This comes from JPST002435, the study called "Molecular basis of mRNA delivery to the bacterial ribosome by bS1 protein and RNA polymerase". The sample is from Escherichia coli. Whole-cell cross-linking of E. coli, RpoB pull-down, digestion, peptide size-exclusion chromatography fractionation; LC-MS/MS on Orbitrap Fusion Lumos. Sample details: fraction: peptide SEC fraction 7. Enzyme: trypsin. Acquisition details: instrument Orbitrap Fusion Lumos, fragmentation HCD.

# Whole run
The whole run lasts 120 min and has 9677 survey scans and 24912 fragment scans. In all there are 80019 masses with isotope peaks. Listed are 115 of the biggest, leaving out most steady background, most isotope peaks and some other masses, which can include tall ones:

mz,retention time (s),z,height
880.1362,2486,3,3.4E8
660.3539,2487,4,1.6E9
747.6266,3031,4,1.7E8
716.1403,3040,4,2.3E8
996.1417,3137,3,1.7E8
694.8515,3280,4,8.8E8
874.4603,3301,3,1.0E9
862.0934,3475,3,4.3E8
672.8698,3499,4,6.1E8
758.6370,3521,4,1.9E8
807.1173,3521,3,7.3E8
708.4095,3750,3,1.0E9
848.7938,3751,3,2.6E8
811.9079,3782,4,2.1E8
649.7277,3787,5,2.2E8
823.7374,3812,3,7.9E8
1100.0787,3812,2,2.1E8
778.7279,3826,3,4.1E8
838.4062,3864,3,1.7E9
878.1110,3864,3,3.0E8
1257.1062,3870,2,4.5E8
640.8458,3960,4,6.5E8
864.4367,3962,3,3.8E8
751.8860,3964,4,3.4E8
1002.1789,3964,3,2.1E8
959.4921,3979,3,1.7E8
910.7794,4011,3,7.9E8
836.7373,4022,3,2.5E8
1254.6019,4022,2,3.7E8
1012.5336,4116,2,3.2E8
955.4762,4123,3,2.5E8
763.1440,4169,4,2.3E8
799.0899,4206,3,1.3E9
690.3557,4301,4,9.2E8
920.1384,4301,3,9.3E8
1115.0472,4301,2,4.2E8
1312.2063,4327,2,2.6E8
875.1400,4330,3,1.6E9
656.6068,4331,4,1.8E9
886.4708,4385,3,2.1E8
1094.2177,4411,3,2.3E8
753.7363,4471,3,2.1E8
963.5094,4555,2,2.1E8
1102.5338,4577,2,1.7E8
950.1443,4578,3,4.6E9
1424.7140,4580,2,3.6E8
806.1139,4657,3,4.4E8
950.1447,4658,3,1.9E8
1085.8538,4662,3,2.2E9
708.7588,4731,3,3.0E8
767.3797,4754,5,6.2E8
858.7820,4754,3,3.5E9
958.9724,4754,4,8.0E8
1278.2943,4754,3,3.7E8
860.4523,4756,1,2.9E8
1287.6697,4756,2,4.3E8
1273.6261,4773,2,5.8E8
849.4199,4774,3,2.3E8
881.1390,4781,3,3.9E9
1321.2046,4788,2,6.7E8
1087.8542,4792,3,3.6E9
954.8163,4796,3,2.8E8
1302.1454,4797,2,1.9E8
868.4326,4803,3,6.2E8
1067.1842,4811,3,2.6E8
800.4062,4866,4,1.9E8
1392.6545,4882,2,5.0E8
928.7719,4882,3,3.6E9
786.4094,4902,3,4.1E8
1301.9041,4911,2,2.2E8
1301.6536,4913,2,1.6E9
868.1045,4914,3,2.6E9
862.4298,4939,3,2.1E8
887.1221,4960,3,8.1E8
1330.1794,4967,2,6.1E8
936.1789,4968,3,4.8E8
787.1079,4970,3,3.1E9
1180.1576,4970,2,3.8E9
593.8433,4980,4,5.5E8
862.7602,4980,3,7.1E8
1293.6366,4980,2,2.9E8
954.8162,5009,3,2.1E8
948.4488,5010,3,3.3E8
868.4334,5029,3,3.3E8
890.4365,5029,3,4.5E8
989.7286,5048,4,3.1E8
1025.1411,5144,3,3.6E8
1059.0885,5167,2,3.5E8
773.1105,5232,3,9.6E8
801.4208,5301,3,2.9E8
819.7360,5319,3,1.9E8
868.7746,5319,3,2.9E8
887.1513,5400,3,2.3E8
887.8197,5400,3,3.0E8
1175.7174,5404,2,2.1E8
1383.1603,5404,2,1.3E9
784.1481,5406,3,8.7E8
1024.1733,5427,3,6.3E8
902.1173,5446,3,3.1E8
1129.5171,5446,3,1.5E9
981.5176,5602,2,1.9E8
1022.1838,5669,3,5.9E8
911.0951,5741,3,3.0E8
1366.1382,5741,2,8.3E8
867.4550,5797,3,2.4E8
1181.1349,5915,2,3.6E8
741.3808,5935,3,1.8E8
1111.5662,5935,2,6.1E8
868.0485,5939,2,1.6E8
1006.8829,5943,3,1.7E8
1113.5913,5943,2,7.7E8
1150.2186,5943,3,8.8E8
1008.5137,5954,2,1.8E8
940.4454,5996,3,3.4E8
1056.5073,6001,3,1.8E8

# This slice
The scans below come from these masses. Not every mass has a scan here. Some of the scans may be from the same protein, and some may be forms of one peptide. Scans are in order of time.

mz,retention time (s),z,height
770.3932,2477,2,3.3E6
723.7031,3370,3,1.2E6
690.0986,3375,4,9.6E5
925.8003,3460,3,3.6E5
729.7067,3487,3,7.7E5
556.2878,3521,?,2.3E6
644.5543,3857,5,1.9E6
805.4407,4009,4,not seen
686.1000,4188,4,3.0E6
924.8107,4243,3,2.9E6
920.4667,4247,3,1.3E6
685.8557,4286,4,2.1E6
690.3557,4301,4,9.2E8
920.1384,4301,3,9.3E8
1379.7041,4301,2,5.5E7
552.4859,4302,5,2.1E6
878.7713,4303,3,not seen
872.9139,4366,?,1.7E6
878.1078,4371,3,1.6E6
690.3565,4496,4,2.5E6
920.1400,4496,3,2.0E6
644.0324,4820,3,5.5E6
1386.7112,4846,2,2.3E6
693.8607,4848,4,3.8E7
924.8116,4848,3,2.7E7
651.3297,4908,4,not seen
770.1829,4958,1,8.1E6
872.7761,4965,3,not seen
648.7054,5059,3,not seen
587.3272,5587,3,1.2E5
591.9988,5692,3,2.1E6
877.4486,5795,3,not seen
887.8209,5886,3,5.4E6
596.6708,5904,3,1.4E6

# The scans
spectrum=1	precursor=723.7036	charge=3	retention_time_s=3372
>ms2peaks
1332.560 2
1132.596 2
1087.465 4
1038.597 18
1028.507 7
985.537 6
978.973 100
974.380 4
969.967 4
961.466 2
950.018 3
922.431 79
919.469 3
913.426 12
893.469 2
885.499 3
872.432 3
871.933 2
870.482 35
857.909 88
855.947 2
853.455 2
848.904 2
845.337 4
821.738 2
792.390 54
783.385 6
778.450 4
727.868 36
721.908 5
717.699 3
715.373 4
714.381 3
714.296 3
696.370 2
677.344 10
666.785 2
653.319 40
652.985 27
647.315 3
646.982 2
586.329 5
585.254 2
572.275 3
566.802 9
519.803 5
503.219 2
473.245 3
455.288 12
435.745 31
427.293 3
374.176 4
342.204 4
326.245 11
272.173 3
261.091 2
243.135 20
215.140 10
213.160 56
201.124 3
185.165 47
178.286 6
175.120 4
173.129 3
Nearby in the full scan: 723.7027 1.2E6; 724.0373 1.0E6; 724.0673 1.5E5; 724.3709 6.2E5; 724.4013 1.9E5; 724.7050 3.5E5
Top hit: LVIEMETN(-nh3)GTIDPEEAIRR
How sure: 70%
Identified fragments:
mz,ion
175.120,y1+
185.165,a2+
213.160,b2+
215.140,int. TI
243.135,int. IE
261.091,int. EM
326.245,b3+
342.204,int. VIE
374.176,int. IEM
427.293,a4+
435.745,y7++
455.288,b4+
473.245,int. VIEM
503.219,int. IEME
586.329,b5+
652.985,y17+++
653.319,y17+++ M+1
677.344,y12++
696.370,int. PEEAIR
715.373,b6+
717.699,parent-H2O+++
727.868,y13++
783.385,y14-H2O++
792.390,y14++
848.904,y15-H2O++
853.455,y7-NH3+
857.909,y15++
870.482,y7+
922.431,y16++
969.967,y17-H2O++
978.973,y17++
1028.507,y18++

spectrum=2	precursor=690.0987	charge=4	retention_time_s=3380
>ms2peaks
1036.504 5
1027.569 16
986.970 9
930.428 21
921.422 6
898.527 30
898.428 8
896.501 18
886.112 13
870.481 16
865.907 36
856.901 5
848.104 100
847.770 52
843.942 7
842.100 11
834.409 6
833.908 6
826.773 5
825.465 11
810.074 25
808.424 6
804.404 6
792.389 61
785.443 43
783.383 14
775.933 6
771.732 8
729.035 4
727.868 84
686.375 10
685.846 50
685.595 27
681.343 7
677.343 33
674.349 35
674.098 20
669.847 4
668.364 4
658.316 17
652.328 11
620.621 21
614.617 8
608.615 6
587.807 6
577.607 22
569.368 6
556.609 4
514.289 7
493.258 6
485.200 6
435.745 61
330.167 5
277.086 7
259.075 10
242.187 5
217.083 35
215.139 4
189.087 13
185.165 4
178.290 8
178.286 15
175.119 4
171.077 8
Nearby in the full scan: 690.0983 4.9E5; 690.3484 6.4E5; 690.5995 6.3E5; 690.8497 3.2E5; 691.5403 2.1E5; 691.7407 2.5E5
Top hit: TDLDKLVIEM(ox)ETN(-nh3)GTIDPEEAIRR
How sure: 70%
Identified fragments:
mz,ion
175.119,y1+
189.087,a2+
215.139,int. TI
217.083,b2+
242.187,int. KL
259.075,int. EM(ox)-H2O
277.086,int. EM(ox)
330.167,b3+
435.745,y7++
493.258,y8++
514.289,b9++
577.607,y15+++
587.807,b10++
620.621,y16+++
652.328,b11++
658.316,y17+++
668.364,b6-H2O+
674.098,parent-CH4SO++++
674.349,parent-CH4SO++++ M+1
677.343,y12++
685.595,parent-H2O++++
685.846,parent-NH3++++
686.375,b6+
727.868,y13++
729.035,y19+++
771.732,y20+++
783.383,y14-H2O++
785.443,b7+
792.389,y14++
810.074,y21+++
833.908,y15-CH4SO++
834.409,y15-CH4SO++ M+1
847.770,y22+++
848.104,y22+++ M+1
856.901,y15-H2O++
865.907,y15++
870.481,y7+
886.112,y23+++
898.428,y16-CH4SO++
898.527,b8+
921.422,y16-H2O++
930.428,y16++
986.970,y17++
1027.569,b9+
1036.504,y18++

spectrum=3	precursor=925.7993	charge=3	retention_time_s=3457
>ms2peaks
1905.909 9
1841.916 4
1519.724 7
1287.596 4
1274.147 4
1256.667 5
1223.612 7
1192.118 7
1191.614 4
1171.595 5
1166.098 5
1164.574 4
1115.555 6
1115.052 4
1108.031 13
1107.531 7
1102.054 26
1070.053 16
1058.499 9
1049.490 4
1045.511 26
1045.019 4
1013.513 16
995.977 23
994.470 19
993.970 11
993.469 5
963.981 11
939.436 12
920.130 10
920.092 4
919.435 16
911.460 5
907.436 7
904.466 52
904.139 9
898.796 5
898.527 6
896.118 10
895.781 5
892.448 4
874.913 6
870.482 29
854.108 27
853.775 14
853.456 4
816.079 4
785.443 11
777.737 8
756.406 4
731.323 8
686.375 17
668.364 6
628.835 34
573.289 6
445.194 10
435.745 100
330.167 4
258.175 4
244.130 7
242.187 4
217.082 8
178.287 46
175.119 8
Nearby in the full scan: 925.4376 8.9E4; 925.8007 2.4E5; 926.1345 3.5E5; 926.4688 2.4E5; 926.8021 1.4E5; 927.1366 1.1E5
Top hit: TDLDKLVIEM(ox)ETN(deam)GTIDPEEAIRR
How sure: 98%
Identified fragments:
mz,ion
175.119,y1+
217.082,b2+
242.187,int. KL
244.130,int. DK
258.175,y4++
330.167,b3+
435.745,y7++
445.194,b4+
573.289,b5+
628.835,y11++
668.364,b6-H2O+
686.375,b6+
756.406,y6-NH3+
785.443,b7+
816.079,y21+++
853.456,y7-NH3+
853.775,y22+++
854.108,y22+++ M+1
870.482,y7+
874.913,y15++
898.527,b8+
904.466,parent-CH4SO+++
907.436,y16-CH4SO++
920.130,parent-NH3+++
939.436,y16++
963.981,y17-CH4SO++
993.469,b18-NH3++
993.970,b18-NH3++ M+1
994.470,b18-NH3++ M+2
995.977,y17++
1013.513,y18-CH4SO++
1045.511,y18++
1070.053,y19-CH4SO++
1102.054,y19++
1166.098,y20++
1191.614,y21-CH4SO++
1192.118,y21-CH4SO++ M+1
1223.612,y21++
1256.667,y11+
1519.724,b13+
1841.916,b17-CH4SO+
1905.909,b17+

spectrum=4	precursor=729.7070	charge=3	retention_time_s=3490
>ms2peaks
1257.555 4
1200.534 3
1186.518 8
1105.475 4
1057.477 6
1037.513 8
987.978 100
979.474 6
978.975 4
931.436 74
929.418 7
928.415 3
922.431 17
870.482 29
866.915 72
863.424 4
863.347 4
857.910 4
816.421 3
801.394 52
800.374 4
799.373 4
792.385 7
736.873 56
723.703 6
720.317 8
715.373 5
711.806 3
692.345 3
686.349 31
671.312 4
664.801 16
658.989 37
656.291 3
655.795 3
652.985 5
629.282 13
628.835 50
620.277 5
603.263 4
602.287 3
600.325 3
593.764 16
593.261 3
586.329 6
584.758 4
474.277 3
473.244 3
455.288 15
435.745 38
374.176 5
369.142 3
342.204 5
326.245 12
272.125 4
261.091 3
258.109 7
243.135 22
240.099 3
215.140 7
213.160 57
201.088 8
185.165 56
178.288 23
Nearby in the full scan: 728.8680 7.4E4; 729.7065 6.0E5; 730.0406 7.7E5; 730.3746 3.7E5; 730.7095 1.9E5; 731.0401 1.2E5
Against scan 3, this peptide measures about 588.28 Da lighter. The peaks in common include that scan's y7+, y7++ and y11++.
Top hit: LVIEMETN(deam)GTIDPEEAIRR
How sure: 90%
Identified fragments:
mz,ion
185.165,a2+
201.088,int. EA
213.160,b2+
215.140,int. TI
243.135,int. IE
261.091,int. EM
326.245,b3+
342.204,int. VIE
374.176,int. IEM
435.745,y7++
455.288,b4+
473.244,int. VIEM
586.329,b5+
600.325,y10++
628.835,y11++
658.989,y17+++
686.349,y12++
715.373,b6+
723.703,parent-H2O+++
736.873,y13++
792.385,y14-H2O++
801.394,y14++
816.421,b7+
857.910,y15-H2O++
866.915,y15++
870.482,y7+
922.431,y16-H2O++
978.975,y17-H2O++
979.474,y17-NH3++
987.978,y17++
1037.513,y18++

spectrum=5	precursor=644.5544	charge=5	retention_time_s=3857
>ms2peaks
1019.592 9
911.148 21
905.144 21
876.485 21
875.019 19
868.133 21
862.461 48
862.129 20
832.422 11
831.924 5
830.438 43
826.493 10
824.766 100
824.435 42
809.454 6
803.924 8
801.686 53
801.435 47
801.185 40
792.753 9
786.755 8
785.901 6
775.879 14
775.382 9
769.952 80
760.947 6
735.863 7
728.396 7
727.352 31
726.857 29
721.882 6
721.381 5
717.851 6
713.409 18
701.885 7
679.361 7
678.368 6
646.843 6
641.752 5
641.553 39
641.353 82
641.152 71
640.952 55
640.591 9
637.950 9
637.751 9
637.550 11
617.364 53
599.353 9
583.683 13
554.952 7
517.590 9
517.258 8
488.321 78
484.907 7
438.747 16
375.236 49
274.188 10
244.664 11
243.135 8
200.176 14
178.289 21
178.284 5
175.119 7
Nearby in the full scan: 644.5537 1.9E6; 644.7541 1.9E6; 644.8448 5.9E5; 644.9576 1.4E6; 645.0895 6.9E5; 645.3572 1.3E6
Top hit: QPEVKEEKPE(me)FDPILLRPVDDLELTVR
How sure: 10%
Not ruled out: QPE(me)VKEEKPEFDPILLRPVDDLELTVR [10%]; QPEVKE(me)EKPEFDPILLRPVDDLELTVR [10%]; QPEVKEE(me)KPEFDPILLRPVDDLELTVR [10%]
The peaks do not settle the modification site.
Identified fragments (best match):
mz,ion
175.119,y1+
243.135,int. LE
244.664,y4++
274.188,y2+
375.236,y3+
488.321,y4+
583.683,y15+++
599.353,y5-H2O+
617.364,y5+
640.952,parent-H2O^5
641.152,parent-NH3^5
641.353,parent-NH3^5 M+1
641.553,parent-NH3^5 M+2
641.752,parent-NH3^5 M+3
713.409,y12++
726.857,b12-H2O++
727.352,b12-NH3++
735.863,b12++
760.947,y13-H2O++
769.952,y13++
775.382,b13-H2O++
775.879,b13-NH3++
826.493,y14++
830.438,b21+++
831.924,b14-H2O++
832.422,b14-NH3++
868.133,b22+++
875.019,y15++
911.148,b23+++

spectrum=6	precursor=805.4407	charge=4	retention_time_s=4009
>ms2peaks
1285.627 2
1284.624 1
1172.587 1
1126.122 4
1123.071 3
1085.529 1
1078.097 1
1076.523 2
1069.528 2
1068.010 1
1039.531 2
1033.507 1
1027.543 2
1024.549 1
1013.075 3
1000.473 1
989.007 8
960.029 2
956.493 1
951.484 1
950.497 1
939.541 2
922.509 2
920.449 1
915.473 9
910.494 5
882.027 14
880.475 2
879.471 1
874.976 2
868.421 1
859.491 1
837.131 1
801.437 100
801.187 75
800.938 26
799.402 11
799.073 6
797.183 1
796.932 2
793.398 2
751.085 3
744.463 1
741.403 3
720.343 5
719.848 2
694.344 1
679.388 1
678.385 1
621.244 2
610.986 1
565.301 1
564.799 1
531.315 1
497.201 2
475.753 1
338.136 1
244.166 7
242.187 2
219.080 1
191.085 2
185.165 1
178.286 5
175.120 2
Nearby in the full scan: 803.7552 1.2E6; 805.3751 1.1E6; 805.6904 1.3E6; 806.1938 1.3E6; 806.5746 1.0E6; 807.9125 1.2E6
Top hit: QPEVKEEKPEFDPILLRPVDDLE(me)LTVR
How sure: 35%
Identified fragments:
mz,ion
175.120,y1+
338.136,b3-NH3+
475.753,b8-H2O++
565.301,b5-NH3+
694.344,b6-NH3+
719.848,b12-H2O++
720.343,b12-NH3++
744.463,y6+
751.085,y19+++
800.938,parent-H2O++++
801.187,parent-NH3++++
801.437,parent-NH3++++ M+1
859.491,y7+
882.027,y15++
922.509,y23+++
939.541,y16++
950.497,b8-H2O+
951.484,b8-NH3+
1013.075,y17++
1126.122,y19++

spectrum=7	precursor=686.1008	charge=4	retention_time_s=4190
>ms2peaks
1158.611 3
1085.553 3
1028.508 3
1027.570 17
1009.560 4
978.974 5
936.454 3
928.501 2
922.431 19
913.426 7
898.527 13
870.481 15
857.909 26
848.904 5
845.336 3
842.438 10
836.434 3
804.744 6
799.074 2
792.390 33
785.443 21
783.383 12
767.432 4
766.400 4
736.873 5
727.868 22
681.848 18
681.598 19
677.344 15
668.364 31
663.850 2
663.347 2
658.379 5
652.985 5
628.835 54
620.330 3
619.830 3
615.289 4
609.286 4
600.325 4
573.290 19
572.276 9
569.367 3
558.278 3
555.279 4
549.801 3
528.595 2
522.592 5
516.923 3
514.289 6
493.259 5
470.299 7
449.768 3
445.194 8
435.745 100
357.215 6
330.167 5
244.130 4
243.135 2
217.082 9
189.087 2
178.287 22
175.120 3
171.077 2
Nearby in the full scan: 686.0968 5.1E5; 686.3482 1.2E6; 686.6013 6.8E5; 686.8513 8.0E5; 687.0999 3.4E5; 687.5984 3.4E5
Compared with scan 3, this peptide measures about 34.00 Da lighter. Shared peaks include scan 3's b4+, b5+, b7+, b8+, y1+, y7+, y7++ and y11++. Moved by the same mass, divided by the ion's charge: scan 3's y15++ to 857.909, y16++ to 922.431, y17++ to 978.974, y18++ to 1028.508, y21+++ to 804.744.
Top hit: TDLDKLVIEMETN(-nh3)GTIDPEEAIRR
How sure: 75%
Identified fragments:
mz,ion
175.120,y1+
189.087,a2+
217.082,b2+
243.135,int. IE
244.130,int. DK
330.167,b3+
357.215,int. LDK
435.745,y7++
445.194,b4+
449.768,b8++
470.299,int. LDKL
493.259,y8++
514.289,b9++
528.595,y14+++
549.801,y9++
555.279,b5-H2O+
572.276,y15+++
573.290,b5+
600.325,y10++
615.289,y16+++
619.830,y11-H2O++
620.330,y11-H2O++ M+1
628.835,y11++
652.985,y17+++
668.364,b6-H2O+
677.344,y12++
681.598,parent-H2O++++
681.848,parent-NH3++++
727.868,y13++
766.400,y20+++
767.432,b7-H2O+
783.383,y14-H2O++
785.443,b7+
792.390,y14++
804.744,y21+++
842.438,y22+++
848.904,y15-H2O++
857.909,y15++
870.481,y7+
898.527,b8+
913.426,y16-H2O++
922.431,y16++
936.454,b17++
978.974,y17++
1009.560,b9-H2O+
1027.570,b9+
1028.508,y18++
1158.611,b10+

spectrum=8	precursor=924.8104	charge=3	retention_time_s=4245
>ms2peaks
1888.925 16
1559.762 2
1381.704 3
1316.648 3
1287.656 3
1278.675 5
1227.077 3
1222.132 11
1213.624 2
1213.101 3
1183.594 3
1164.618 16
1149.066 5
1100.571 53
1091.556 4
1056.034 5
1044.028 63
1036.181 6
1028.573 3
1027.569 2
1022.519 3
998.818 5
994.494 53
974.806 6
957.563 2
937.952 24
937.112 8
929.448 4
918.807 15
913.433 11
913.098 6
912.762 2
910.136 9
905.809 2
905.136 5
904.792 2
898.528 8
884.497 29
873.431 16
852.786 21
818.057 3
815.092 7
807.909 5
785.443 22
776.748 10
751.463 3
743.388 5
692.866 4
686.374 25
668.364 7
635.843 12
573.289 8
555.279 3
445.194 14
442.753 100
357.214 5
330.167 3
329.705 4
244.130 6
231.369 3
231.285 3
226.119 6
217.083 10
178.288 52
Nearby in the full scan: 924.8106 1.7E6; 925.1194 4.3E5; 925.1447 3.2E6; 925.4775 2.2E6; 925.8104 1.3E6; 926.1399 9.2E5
Top hit: TDLDKLVIEMETNGTIDPEE(me)AIRR
How sure: 50%
Not ruled out: TDLDKLVIEMETNGTIDPEEAIR(me)R [25%]; TDLDKLVIEMETNGTIDPE(me)EAIRR [15%]
The peaks do not settle the modification site.
Identified fragments (best match):
mz,ion
217.083,b2+
244.130,int. DK
329.705,y5++
330.167,b3+
357.214,int. LDK
442.753,y7++
445.194,b4+
555.279,b5-H2O+
573.289,b5+
635.843,y11++
668.364,b6-H2O+
686.374,b6+
692.866,y12++
743.388,y13++
785.443,b7+
807.909,y14++
815.092,y21+++
852.786,y22+++
873.431,y15++
884.497,y7+
898.528,b8+
918.807,parent-H2O+++
937.952,y16++
994.494,y17++
1027.569,b9+
1044.028,y18++
1091.556,y19-H2O++
1100.571,y19++
1164.618,y20++
1213.101,b22-NH3++
1213.624,y21-NH3++
1222.132,y21++
1278.675,y22++
1287.656,b11+
1559.762,b14+
1888.925,b17+

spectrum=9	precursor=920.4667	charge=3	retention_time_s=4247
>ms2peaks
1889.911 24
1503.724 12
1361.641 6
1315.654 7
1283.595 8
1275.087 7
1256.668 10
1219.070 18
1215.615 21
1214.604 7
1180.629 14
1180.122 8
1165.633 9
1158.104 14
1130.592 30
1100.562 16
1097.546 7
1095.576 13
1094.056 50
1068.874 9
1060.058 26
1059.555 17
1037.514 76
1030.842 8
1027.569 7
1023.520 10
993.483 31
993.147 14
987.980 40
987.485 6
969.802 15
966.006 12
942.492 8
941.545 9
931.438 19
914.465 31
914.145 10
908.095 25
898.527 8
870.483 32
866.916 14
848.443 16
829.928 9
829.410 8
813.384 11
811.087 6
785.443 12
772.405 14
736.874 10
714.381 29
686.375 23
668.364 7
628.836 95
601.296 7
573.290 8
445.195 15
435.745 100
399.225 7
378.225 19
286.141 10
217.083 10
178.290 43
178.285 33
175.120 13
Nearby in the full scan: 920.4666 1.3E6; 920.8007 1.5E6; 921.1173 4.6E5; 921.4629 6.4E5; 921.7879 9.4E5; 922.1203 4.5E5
Against scan 3, this peptide measures about 16.00 Da lighter. Shared peaks include that scan's b6+, b7+, b8+, y1+, y7+, y7++, y11+ and y11++. Moved by the same mass, divided by the ion's charge: that scan's b13+ to 1503.724, b17+ to 1889.911, y15++ to 866.916, y16++ to 931.438, y17++ to 987.980.
Top hit: TDLDKLVIEMETN(deam)GTIDPEEAIRR
How sure: 99%
Identified fragments:
mz,ion
175.120,y1+
217.083,b2+
435.745,y7++
445.195,b4+
573.290,b5+
628.836,y11++
668.364,b6-H2O+
686.375,b6+
736.874,y13++
785.443,b7+
848.443,y22+++
866.916,y15++
870.483,y7+
898.527,b8+
914.465,parent-H2O+++
931.438,y16++
987.980,y17++
1027.569,b9+
1037.514,y18++
1094.056,y19++
1158.104,y20++
1215.615,y21++
1256.668,y11+
1503.724,b13+
1889.911,b17+

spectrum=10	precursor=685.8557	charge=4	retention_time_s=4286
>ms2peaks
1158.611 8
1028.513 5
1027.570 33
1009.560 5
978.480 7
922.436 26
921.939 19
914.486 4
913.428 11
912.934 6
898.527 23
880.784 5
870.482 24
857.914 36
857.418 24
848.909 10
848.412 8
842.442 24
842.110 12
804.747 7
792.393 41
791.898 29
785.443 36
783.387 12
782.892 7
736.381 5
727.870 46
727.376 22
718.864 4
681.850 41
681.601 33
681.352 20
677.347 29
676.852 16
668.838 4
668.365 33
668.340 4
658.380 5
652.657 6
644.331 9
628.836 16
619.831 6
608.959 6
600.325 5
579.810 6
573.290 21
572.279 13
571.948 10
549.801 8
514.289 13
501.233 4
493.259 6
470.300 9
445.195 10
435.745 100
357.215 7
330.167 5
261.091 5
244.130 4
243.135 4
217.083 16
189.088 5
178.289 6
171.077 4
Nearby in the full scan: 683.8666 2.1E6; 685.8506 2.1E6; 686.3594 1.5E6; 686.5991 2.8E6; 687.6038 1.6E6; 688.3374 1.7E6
Top hit: no peptide assigned

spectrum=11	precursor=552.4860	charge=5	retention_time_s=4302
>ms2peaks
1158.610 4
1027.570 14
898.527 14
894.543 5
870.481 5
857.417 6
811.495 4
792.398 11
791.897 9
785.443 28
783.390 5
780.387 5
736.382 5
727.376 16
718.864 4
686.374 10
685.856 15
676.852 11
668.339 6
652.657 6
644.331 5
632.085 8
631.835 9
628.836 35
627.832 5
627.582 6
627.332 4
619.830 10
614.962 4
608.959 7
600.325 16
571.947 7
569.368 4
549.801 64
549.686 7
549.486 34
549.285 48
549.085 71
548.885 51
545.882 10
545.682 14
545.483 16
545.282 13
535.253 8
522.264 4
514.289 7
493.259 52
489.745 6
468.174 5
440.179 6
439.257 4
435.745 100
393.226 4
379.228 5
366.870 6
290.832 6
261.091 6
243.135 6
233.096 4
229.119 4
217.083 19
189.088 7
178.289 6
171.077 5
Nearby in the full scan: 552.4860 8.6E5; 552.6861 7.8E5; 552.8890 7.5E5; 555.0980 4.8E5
Relative to scan 9, the neutral mass is about 0.98 Da lighter. Shared peaks include scan 9's b2+, b6+, b7+, b8+, b9+, y7+, y7++ and y11++. Moved by the same mass, divided by the ion's charge: that scan's y13++ to 736.382.
Top hit: TDLDKLVIEMETNGTIDPEEAIRR
How sure: 99%
Identified fragments:
mz,ion
189.088,a2+
217.083,b2+
229.119,int. DL
233.096,int. EM-CO
243.135,int. IE
261.091,int. EM
290.832,y7+++
366.870,y9+++
393.226,b7++
435.745,y7++
493.259,y8++
514.289,b9++
548.885,parent-H2O^5
549.085,parent-NH3^5
549.285,parent-NH3^5 M+1
549.486,parent-NH3^5 M+2
549.686,parent-NH3^5 M+3
549.801,y9++
600.325,y10++
619.830,y11-H2O++
628.836,y11++
644.331,b11++
676.852,y12-H2O++
685.856,y12++
686.374,b6+
727.376,y13-H2O++
736.382,y13++
780.387,b14++
785.443,b7+
791.897,y14-H2O++
792.398,y14-H2O++ M+1
857.417,y15-H2O++
870.481,y7+
898.527,b8+
1027.570,b9+
1158.610,b10+

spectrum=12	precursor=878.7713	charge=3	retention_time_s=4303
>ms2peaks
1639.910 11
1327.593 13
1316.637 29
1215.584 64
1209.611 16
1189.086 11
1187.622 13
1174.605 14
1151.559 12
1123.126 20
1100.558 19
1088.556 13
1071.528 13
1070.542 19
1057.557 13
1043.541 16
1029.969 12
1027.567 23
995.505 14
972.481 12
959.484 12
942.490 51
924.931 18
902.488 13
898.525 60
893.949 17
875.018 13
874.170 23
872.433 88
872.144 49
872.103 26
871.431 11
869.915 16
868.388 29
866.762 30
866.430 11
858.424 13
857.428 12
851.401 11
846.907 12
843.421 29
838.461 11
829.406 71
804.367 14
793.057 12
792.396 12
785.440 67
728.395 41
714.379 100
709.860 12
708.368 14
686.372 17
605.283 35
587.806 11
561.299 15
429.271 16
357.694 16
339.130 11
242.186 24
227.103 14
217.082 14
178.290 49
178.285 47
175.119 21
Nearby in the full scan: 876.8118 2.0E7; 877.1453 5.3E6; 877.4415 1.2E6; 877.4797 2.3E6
Against scan 11, the neutral mass is about 124.10 Da lighter. Recurring here: that scan's b2+, b6+, b7+, b8+ and b9+.
Top hit: TDLDKLVIEM(diox)ETNGTIDPEEAIR
How sure: 90%
Identified fragments:
mz,ion
175.119,y1+
217.082,b2+
357.694,y6++
686.372,b6+
714.379,y6+
785.440,b7+
804.367,y14++
829.406,y7+
846.907,b15++
898.525,b8+
942.490,y8+
1027.567,b9+
1043.541,y9+
1100.558,y10+
1209.611,y21++

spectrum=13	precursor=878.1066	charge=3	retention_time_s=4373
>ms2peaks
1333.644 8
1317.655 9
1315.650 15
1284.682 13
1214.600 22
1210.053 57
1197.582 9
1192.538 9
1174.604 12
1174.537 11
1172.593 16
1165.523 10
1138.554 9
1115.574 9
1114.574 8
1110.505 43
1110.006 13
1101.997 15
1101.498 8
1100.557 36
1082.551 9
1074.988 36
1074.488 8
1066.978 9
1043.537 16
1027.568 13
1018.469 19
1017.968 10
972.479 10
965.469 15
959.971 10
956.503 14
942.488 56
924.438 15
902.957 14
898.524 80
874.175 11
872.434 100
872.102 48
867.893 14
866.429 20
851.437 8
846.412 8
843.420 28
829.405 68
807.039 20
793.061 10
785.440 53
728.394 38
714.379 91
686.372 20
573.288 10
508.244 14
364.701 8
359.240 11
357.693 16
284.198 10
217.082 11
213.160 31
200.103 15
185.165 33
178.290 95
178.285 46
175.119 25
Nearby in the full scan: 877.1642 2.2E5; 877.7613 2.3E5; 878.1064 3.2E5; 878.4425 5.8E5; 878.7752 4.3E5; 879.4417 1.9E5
Against scan 12, this peptide measures about 1.99 Da lighter. Recurring here: scan 12's b9+, y1+, y6+, y6++, y7+, y8+, y9+ and y10+.
Top hit: TDLDKLVIEM(ox)E(me)TNGTIDPEEAIR
How sure: 90%
Identified fragments:
mz,ion
175.119,y1+
185.165,int. LV-CO
213.160,int. LV
217.082,b2+
357.693,y6++
359.240,y3+
573.288,b5+
686.372,b6+
714.379,y6+
785.440,b7+
829.405,y7+
867.893,y15++
872.102,parent-H2O+++
872.434,parent-NH3+++
898.524,b8+
924.438,y16++
942.488,y8+
959.971,b17++
1027.568,b9+
1043.537,y9+
1082.551,y10-H2O+
1100.557,y10+
1174.604,b10+
1197.582,y11-NH3+
1214.600,y11+
1315.650,y12+
1317.655,b11+

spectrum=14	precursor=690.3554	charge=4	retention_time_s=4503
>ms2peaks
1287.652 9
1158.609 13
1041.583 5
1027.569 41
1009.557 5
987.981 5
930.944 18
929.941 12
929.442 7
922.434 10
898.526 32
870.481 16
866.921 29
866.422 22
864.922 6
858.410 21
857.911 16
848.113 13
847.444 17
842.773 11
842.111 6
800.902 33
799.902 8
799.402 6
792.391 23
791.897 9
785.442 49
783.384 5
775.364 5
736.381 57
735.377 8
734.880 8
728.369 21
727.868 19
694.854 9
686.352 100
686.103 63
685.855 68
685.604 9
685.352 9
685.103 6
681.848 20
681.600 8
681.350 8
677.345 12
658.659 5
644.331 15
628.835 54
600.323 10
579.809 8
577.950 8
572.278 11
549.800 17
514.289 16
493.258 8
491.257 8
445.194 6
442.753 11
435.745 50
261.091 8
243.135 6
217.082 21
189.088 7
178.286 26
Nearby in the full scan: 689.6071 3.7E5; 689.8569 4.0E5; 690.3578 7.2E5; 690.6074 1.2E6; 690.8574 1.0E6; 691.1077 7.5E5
Same neutral mass as scan 11, in a different charge state, but 3 min later. Recurring here: that scan's y7+, y7++, y8++, y9++, y10++, y11++, y12++ and y13++.
Top hit: TDLDKLVIEMETNGTIDPEEAIRR
How sure: 99%
Identified fragments:
mz,ion
189.088,a2+
217.082,b2+
243.135,int. IE
261.091,int. EM
435.745,y7++
445.194,b4+
491.257,y13+++
493.258,y8++
514.289,b9++
549.800,y9++
577.950,y15+++
579.809,b10++
600.323,y10++
628.835,y11++
644.331,b11++
658.659,y17+++
677.345,y12-NH3++
685.855,y12++
686.103,parent-NH3++++
686.352,parent-NH3++++ M+1
694.854,b12++
727.868,y13-NH3++
728.369,y13-NH3++ M+1
736.381,y13++
785.442,b7+
791.897,y14-H2O++
792.391,y14-NH3++
800.902,y14++
848.113,y22+++
857.911,y15-NH3++
858.410,y15-NH3++ M+1
866.422,y15++
866.921,y15++ M+1
870.481,y7+
898.526,b8+
922.434,y16-NH3++
930.944,y16++
1009.557,b9-H2O+
1027.569,b9+
1158.609,b10+
1287.652,b11+

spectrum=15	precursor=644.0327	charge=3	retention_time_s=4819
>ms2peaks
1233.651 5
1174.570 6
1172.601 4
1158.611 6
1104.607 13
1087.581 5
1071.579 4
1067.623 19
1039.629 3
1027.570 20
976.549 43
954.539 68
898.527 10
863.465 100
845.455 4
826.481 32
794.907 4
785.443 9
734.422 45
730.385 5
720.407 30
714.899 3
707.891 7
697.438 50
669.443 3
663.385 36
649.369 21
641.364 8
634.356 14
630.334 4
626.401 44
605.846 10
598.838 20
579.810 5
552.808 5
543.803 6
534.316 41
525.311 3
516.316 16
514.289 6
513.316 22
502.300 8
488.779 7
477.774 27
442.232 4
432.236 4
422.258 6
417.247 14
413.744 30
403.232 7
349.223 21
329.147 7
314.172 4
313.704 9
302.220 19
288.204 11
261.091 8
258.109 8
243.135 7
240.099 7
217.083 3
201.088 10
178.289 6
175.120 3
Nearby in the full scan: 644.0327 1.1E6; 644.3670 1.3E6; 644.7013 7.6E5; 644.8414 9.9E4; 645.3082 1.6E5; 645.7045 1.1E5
Top hit: RAATILAEQLEAFVD(me)LR
How sure: 80%
Not ruled out: RAATILAEQLEAFVDLR(me) [5%]
The peaks do not settle the modification site.
Identified fragments (best match):
mz,ion
175.120,y1+
201.088,int. AE
240.099,int. EQ-H2O
243.135,int. LE
258.109,int. EQ
288.204,y2+
313.704,b6++
314.172,int. LAE
329.147,int. AEQ
349.223,b7++
413.744,b8++
417.247,y3+
432.236,y7++
442.232,int. LAEQ
477.774,b9++
488.779,y8++
513.316,b5+
516.316,y4+
525.311,b10-H2O++
534.316,b10++
543.803,y9-H2O++
552.808,y9++
598.838,b11++
626.401,b6+
634.356,b12++
663.385,y5+
669.443,a7+
697.438,b7+
707.891,b13++
734.422,y6+
826.481,b8+
845.455,y7-H2O+
863.465,y7+
954.539,b9+
976.549,y8+
1039.629,a10+
1067.623,b10+
1087.581,y9-NH3+
1104.607,y9+
1233.651,y10+

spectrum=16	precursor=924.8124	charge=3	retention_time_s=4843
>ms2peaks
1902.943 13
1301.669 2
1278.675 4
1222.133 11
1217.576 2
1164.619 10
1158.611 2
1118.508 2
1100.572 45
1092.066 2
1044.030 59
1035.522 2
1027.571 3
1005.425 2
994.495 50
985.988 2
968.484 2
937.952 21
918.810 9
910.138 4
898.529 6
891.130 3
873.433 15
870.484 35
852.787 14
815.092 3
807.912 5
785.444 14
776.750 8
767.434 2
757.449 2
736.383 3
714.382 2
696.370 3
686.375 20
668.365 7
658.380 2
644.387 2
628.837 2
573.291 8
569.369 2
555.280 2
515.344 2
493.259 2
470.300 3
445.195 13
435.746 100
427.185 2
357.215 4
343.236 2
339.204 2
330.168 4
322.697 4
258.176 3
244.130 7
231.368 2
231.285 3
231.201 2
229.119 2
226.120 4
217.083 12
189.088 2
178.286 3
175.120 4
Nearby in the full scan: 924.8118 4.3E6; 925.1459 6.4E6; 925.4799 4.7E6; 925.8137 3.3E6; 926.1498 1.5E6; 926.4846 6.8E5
Compared with scan 11, the neutral mass is about 14.02 Da heavier. Shared peaks include that scan's b8+, b9+, b10+, y7+, y7++, y8++, y11++ and y13++.
Top hit: TDLDKLVIEME(me)TNGTIDPEEAIRR
How sure: 90%
Identified fragments:
mz,ion
175.120,y1+
189.088,a2+
217.083,b2+
229.119,int. DL
244.130,int. DK
258.176,y4++
322.697,y5++
330.168,b3+
357.215,int. LDK
427.185,b4-H2O+
435.746,y7++
445.195,b4+
470.300,int. LDKL
493.259,y8++
515.344,y4+
555.280,b5-H2O+
573.291,b5+
628.837,y11++
644.387,y5+
658.380,a6+
668.365,b6-H2O+
686.375,b6+
696.370,int. PEEAIR
736.383,y13++
757.449,a7+
767.434,b7-H2O+
785.444,b7+
807.912,y14++
815.092,y21+++
852.787,y22+++
870.484,y7+
873.433,y15++
891.130,y23+++
898.529,b8+
918.810,parent-H2O+++
937.952,y16++
968.484,y8-NH3+
985.988,y17-NH3++
994.495,y17++
1027.571,b9+
1035.522,y18-NH3++
1044.030,y18++
1092.066,y19-NH3++
1100.572,y19++
1158.611,b10+
1164.619,y20++
1222.133,y21++
1278.675,y22++
1301.669,b11+
1902.943,b17+

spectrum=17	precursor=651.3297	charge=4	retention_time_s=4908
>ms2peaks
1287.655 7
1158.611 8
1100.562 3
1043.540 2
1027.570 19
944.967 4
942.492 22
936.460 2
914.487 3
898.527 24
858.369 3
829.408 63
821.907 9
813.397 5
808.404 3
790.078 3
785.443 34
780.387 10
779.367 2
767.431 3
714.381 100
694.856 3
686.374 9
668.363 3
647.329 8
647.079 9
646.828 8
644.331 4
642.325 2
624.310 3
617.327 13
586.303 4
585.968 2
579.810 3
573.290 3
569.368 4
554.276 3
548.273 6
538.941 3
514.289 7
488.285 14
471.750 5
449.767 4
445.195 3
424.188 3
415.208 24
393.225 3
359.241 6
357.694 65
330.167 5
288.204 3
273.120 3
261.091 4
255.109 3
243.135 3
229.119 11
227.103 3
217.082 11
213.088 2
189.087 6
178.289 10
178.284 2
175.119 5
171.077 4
Relative to scan 12, the neutral mass is about 32.00 Da lighter. Shared peaks include scan 12's b9+, y1+, y6+, y6++, y7+, y8+, y9+ and y10+.
Top hit: TDLDKLVIEMETNGTIDPEEAIR
How sure: 99%
Identified fragments:
mz,ion
175.119,y1+
189.087,a2+
213.088,int. DP
217.082,b2+
227.103,int. PE
229.119,int. DL
243.135,int. IE
255.109,int. TNG-H2O
261.091,int. EM
273.120,int. TNG
288.204,y2+
330.167,b3+
357.694,y6++
359.241,y3+
393.225,b7++
415.208,y7++
445.195,b4+
449.767,b8++
471.750,y8++
488.285,y4+
514.289,b9++
573.290,b5+
579.810,b10++
617.327,y5+
644.331,b11++
646.828,parent-H2O++++
647.079,parent-NH3++++
647.329,parent-NH3++++ M+1
668.363,b6-H2O+
686.374,b6+
694.856,b12++
714.381,y6+
767.431,b7-H2O+
779.367,y14-H2O++
780.387,b14++
785.443,b7+
821.907,b15-H2O++
829.408,y7+
898.527,b8+
936.460,b17-NH3++
942.492,y8+
944.967,b17++
1027.570,b9+
1043.540,y9+
1100.562,y10+
1158.611,b10+
1287.655,b11+

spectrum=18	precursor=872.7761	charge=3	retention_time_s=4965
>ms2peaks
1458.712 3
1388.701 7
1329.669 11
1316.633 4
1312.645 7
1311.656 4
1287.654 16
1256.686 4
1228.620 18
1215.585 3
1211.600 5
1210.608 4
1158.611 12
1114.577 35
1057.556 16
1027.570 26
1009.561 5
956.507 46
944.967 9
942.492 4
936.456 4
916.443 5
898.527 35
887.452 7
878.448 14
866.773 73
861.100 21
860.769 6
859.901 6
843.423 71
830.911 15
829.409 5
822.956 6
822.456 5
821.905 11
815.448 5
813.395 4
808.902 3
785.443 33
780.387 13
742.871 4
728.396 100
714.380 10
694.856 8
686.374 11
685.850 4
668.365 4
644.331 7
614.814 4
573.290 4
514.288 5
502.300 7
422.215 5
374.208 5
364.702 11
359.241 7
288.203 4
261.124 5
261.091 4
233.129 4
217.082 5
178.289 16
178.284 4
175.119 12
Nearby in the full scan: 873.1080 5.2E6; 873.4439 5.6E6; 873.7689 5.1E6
Compared with scan 17, this peptide measures about 14.02 Da heavier. The peaks in common include scan 17's b11+, b11++, b12++, b14++, b17++, y1+, y2+ and y3+. Moved by the same mass, divided by the ion's charge: that scan's y4+ to 502.300, y6+ to 728.396, y6++ to 364.702, y7+ to 843.423, y7++ to 422.215.
Top hit: TDLDKLVIEMETNGTIDPEE(me)AIR
How sure: 85%
Identified fragments:
mz,ion
175.119,y1+
217.082,b2+
261.091,int. EM
288.203,y2+
359.241,y3+
364.702,y6++
422.215,y7++
502.300,y4+
514.288,b9++
573.290,b5+
614.814,y11++
644.331,b11++
668.365,b6-H2O+
685.850,b12-H2O++
686.374,b6+
694.856,b12++
728.396,y6+
742.871,b13-H2O++
780.387,b14++
785.443,b7+
821.905,b15-H2O++
830.911,b15++
843.423,y7+
859.901,y15++
866.773,parent-H2O+++
878.448,b16-H2O++
887.452,b16++
898.527,b8+
916.443,y16++
936.456,b17-NH3++
944.967,b17++
956.507,y8+
1009.561,b9-H2O+
1027.570,b9+
1057.556,y9+
1114.577,y10+
1158.611,b10+
1210.608,y11-H2O+
1211.600,y11-NH3+
1228.620,y11+
1287.654,b11+
1311.656,y12-H2O+
1312.645,y12-NH3+
1329.669,y12+
1388.701,b12+
1458.712,y13+

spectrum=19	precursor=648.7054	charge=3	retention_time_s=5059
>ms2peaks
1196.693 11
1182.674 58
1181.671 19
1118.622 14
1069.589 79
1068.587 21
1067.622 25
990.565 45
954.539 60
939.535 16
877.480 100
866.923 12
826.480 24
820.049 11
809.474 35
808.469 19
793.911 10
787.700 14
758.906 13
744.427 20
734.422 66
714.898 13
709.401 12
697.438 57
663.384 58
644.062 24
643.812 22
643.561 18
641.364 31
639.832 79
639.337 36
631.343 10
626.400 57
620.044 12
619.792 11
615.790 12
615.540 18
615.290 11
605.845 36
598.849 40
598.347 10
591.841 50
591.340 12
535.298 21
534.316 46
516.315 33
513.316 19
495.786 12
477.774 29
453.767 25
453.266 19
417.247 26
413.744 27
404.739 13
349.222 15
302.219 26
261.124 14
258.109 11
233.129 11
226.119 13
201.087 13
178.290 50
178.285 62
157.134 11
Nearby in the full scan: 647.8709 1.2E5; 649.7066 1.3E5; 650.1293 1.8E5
Top hit: RAATILAEQLE(me)AFVDLR(me)
How sure: 75%
Not ruled out: RAATILAEQLE(me)AFVD(me)LR [15%]
The peaks do not settle the modification site.
Identified fragments (best match):
mz,ion
201.087,int. AE
258.109,int. EQ
302.219,y2+
349.222,b7++
404.739,b8-H2O++
413.744,b8++
417.247,y3+
477.774,b9++
495.786,y8++
513.316,b5+
516.315,y4+
534.316,b10++
605.845,b11++
626.400,b6+
641.364,b12++
663.384,y5+
697.438,b7+
714.898,b13++
734.422,y6+
808.469,b8-H2O+
826.480,b8+
877.480,y7+
954.539,b9+
990.565,y8+
1067.622,b10+
1118.622,y9+

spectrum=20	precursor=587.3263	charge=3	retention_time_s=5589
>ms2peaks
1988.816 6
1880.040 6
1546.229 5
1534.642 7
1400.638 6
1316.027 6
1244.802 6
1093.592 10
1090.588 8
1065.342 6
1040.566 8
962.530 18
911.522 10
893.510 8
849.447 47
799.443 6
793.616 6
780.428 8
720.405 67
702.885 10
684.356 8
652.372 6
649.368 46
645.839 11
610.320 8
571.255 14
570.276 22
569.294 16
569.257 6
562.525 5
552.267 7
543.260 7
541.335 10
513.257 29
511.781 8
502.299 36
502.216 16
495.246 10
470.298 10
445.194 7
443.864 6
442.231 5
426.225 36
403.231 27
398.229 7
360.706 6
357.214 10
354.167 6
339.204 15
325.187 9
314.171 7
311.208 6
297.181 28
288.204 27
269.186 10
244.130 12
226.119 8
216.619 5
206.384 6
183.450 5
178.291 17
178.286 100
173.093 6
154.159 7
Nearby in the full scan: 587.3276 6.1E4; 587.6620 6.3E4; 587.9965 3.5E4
Top hit: AATILAEQLEAFVDLR
How sure: 99%
Identified fragments:
mz,ion
173.093,int. AT
226.119,b3-H2O+
244.130,b3+
288.204,y2+
314.171,int. LAE
325.187,y5++
339.204,b4-H2O+
357.214,b4+
360.706,y6++
403.231,y3+
442.231,int. LAEQ
470.298,b5+
502.299,y4+
541.335,b6+
610.320,y10++
645.839,y11++
649.368,y5+
652.372,b7-H2O+
720.405,y6+
780.428,b8-H2O+
849.447,y7+
893.510,b9-H2O+
911.522,b9+
962.530,y8+
1040.566,b10+
1090.588,y9+
1093.592,b11-H2O+

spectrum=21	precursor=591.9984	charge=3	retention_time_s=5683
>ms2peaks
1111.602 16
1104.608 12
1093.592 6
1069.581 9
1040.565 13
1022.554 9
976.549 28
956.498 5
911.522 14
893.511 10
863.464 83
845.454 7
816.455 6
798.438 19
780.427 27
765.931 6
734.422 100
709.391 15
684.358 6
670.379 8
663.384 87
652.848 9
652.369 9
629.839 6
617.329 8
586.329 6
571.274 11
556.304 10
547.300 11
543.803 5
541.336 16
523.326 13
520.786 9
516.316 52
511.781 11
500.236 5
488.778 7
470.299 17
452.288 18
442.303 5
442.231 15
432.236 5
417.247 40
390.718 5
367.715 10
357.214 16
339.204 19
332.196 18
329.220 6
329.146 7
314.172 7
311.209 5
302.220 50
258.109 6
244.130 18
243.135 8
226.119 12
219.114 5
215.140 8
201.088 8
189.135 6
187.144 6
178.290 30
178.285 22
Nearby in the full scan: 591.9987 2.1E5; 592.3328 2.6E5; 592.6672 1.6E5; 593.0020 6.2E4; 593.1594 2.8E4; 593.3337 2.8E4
Compared with scan 20, this peptide measures about 14.02 Da heavier. Shared peaks include scan 20's b3+, b4+, b5+, b6+, b9+ and b10+. Shifted by that mass, divided by the ion's charge: scan 20's y2+ to 302.220, y3+ to 417.247, y4+ to 516.316, y5+ to 663.384, y5++ to 332.196.
Top hit: AATILAEQLEAFVDLR(me)
How sure: 85%
Identified fragments:
mz,ion
187.144,int. TI-CO
189.135,y1+
201.088,int. AE
215.140,int. TI
219.114,int. AF
226.119,b3-H2O+
243.135,int. LE
244.130,b3+
258.109,int. EQ
302.220,y2+
314.172,int. LAE
329.146,int. AEQ
329.220,a4+
332.196,y5++
339.204,b4-H2O+
357.214,b4+
367.715,y6++
417.247,y3+
432.236,y7++
442.231,int. LAEQ
442.303,a5+
452.288,b5-H2O+
470.299,b5+
488.778,y8++
500.236,int. EQLE
516.316,y4+
523.326,b6-H2O+
541.336,b6+
543.803,y9-H2O++
617.329,y10++
652.369,b7-H2O+
652.848,y11++
663.384,y5+
670.379,b7+
709.391,y12++
734.422,y6+
765.931,y13++
780.427,b8-H2O+
798.438,b8+
816.455,y14++
845.454,y7-H2O+
863.464,y7+
893.511,b9-H2O+
911.522,b9+
976.549,y8+
1022.554,b10-H2O+
1040.565,b10+
1093.592,b11-H2O+
1104.608,y9+
1111.602,b11+

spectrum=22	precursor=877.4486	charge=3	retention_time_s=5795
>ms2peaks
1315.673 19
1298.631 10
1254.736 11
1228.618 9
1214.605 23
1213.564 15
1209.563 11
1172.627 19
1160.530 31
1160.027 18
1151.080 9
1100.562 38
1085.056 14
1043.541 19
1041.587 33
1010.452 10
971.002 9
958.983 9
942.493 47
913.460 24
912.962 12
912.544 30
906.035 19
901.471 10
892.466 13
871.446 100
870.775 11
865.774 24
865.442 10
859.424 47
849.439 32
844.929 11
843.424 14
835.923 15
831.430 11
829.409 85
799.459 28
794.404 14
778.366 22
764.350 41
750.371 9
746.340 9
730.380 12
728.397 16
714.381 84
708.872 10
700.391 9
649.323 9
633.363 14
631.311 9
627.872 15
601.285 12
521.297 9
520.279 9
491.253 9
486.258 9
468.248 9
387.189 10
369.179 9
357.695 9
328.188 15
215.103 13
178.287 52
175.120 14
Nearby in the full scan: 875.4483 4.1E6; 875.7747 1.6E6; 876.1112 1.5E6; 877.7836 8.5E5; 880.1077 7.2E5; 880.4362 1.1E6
Top hit: no reliable match

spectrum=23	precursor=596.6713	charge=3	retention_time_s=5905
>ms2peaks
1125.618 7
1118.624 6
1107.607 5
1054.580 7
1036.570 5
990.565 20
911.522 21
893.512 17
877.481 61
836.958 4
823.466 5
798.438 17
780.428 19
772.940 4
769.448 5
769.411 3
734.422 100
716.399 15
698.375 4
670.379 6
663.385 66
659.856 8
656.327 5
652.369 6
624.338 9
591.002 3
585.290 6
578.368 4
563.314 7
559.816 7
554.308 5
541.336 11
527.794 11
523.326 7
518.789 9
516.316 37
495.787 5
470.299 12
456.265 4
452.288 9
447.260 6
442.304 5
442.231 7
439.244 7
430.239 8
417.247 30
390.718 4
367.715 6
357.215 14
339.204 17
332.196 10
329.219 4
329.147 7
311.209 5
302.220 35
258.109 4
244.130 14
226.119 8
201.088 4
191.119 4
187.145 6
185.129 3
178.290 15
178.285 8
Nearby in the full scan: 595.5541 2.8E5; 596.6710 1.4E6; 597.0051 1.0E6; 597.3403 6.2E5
Relative to scan 21, this peptide measures about 14.02 Da heavier. Recurring here: scan 21's b9+, y2+, y3+, y4+, y5+, y5++, y6+ and y6++. Moved by the same mass, divided by the ion's charge: scan 21's b10+ to 1054.580, b11+ to 1125.618, y7+ to 877.481, y7++ to 439.244, y8+ to 990.565.
Top hit: AATILAEQLE(me)AFVDLR(me)
How sure: 80%
Not ruled out: AATILAEQLE(me)AFVD(me)LR [10%]
The peaks do not settle the modification site.
Identified fragments (best match):
mz,ion
185.129,int. LA
201.088,int. AE
226.119,b3-H2O+
244.130,b3+
258.109,int. EQ
302.220,y2+
329.147,int. AEQ
329.219,a4+
332.196,y5++
339.204,b4-H2O+
357.215,b4+
367.715,y6++
417.247,y3+
430.239,y7-H2O++
439.244,y7++
442.231,int. LAEQ
442.304,a5+
452.288,b5-H2O+
470.299,b5+
495.787,y8++
516.316,y4+
523.326,b6-H2O+
541.336,b6+
559.816,y9++
624.338,y10++
652.369,b7-H2O+
659.856,y11++
663.385,y5+
670.379,b7+
716.399,y12++
734.422,y6+
772.940,y13++
780.428,b8-H2O+
798.438,b8+
823.466,y14++
877.481,y7+
893.512,b9-H2O+
911.522,b9+
990.565,y8+
1036.570,b10-H2O+
1054.580,b10+
1107.607,b11-H2O+
1118.624,y9+
1125.618,b11+

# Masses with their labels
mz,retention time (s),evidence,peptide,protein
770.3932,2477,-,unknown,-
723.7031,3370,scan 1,LVIEMETN(-nh3)GTIDPEEAIRR (uncertain),"rpoA, if the peptide is right"
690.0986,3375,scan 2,TDLDKLVIEM(ox)ETN(-nh3)GTIDPEEAIRR (uncertain),"rpoA, if the peptide is right"
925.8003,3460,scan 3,TDLDKLVIEM(ox)ETN(deam)GTIDPEEAIRR,rpoA
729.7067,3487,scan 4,LVIEMETN(deam)GTIDPEEAIRR,rpoA
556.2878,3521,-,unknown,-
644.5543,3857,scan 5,QPEVKEEKPE(me)FDPILLRPVDDLELTVR (only a guess),"rpoA, if the peptide is right"
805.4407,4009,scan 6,QPEVKEEKPEFDPILLRPVDDLE(me)LTVR (only a guess),"rpoA, if the peptide is right"
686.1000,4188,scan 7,TDLDKLVIEMETN(-nh3)GTIDPEEAIRR (uncertain),"rpoA, if the peptide is right"
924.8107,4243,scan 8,TDLDKLVIEMETNGTIDPEE(me)AIRR (site uncertain),rpoA
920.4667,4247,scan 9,TDLDKLVIEMETN(deam)GTIDPEEAIRR,rpoA
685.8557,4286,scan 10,unknown,-
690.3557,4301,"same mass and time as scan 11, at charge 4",TDLDKLVIEMETNGTIDPEEAIRR,rpoA
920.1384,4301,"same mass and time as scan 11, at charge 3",TDLDKLVIEMETNGTIDPEEAIRR,rpoA
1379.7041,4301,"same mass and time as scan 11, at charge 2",TDLDKLVIEMETNGTIDPEEAIRR,rpoA
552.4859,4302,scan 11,TDLDKLVIEMETNGTIDPEEAIRR,rpoA
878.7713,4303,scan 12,TDLDKLVIEM(diox)ETNGTIDPEEAIR,rpoA
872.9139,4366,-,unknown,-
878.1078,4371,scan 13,TDLDKLVIEM(ox)E(me)TNGTIDPEEAIR,rpoA
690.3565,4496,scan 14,TDLDKLVIEMETNGTIDPEEAIRR,rpoA
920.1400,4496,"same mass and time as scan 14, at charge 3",TDLDKLVIEMETNGTIDPEEAIRR,rpoA
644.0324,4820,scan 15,RAATILAEQLEAFVD(me)LR (site uncertain),rpoA
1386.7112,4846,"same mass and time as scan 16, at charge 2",TDLDKLVIEME(me)TNGTIDPEEAIRR,rpoA
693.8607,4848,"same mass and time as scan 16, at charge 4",TDLDKLVIEME(me)TNGTIDPEEAIRR,rpoA
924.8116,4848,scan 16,TDLDKLVIEME(me)TNGTIDPEEAIRR,rpoA
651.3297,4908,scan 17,TDLDKLVIEMETNGTIDPEEAIR,rpoA
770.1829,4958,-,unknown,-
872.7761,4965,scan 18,TDLDKLVIEMETNGTIDPEE(me)AIR,rpoA
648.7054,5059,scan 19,RAATILAEQLE(me)AFVDLR(me) (site uncertain),rpoA
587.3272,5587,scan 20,AATILAEQLEAFVDLR,rpoA
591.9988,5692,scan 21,AATILAEQLEAFVDLR(me),rpoA
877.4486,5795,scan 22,unknown,-
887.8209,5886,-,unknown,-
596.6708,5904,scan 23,AATILAEQLE(me)AFVDLR(me) (site uncertain),rpoA

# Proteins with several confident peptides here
- Scans 3, 4, 8, 9, 11, 12, 13, 14, 15, 16, 17, 18, 19, 20, 21 and 23: 5 peptides of DNA-directed RNA polymerase subunit alpha (rpoA, P0A7Z6). These scans cover residues 196-235 of its 329 residues. Scans 1, 2, 5, 6 and 7 may belong here too.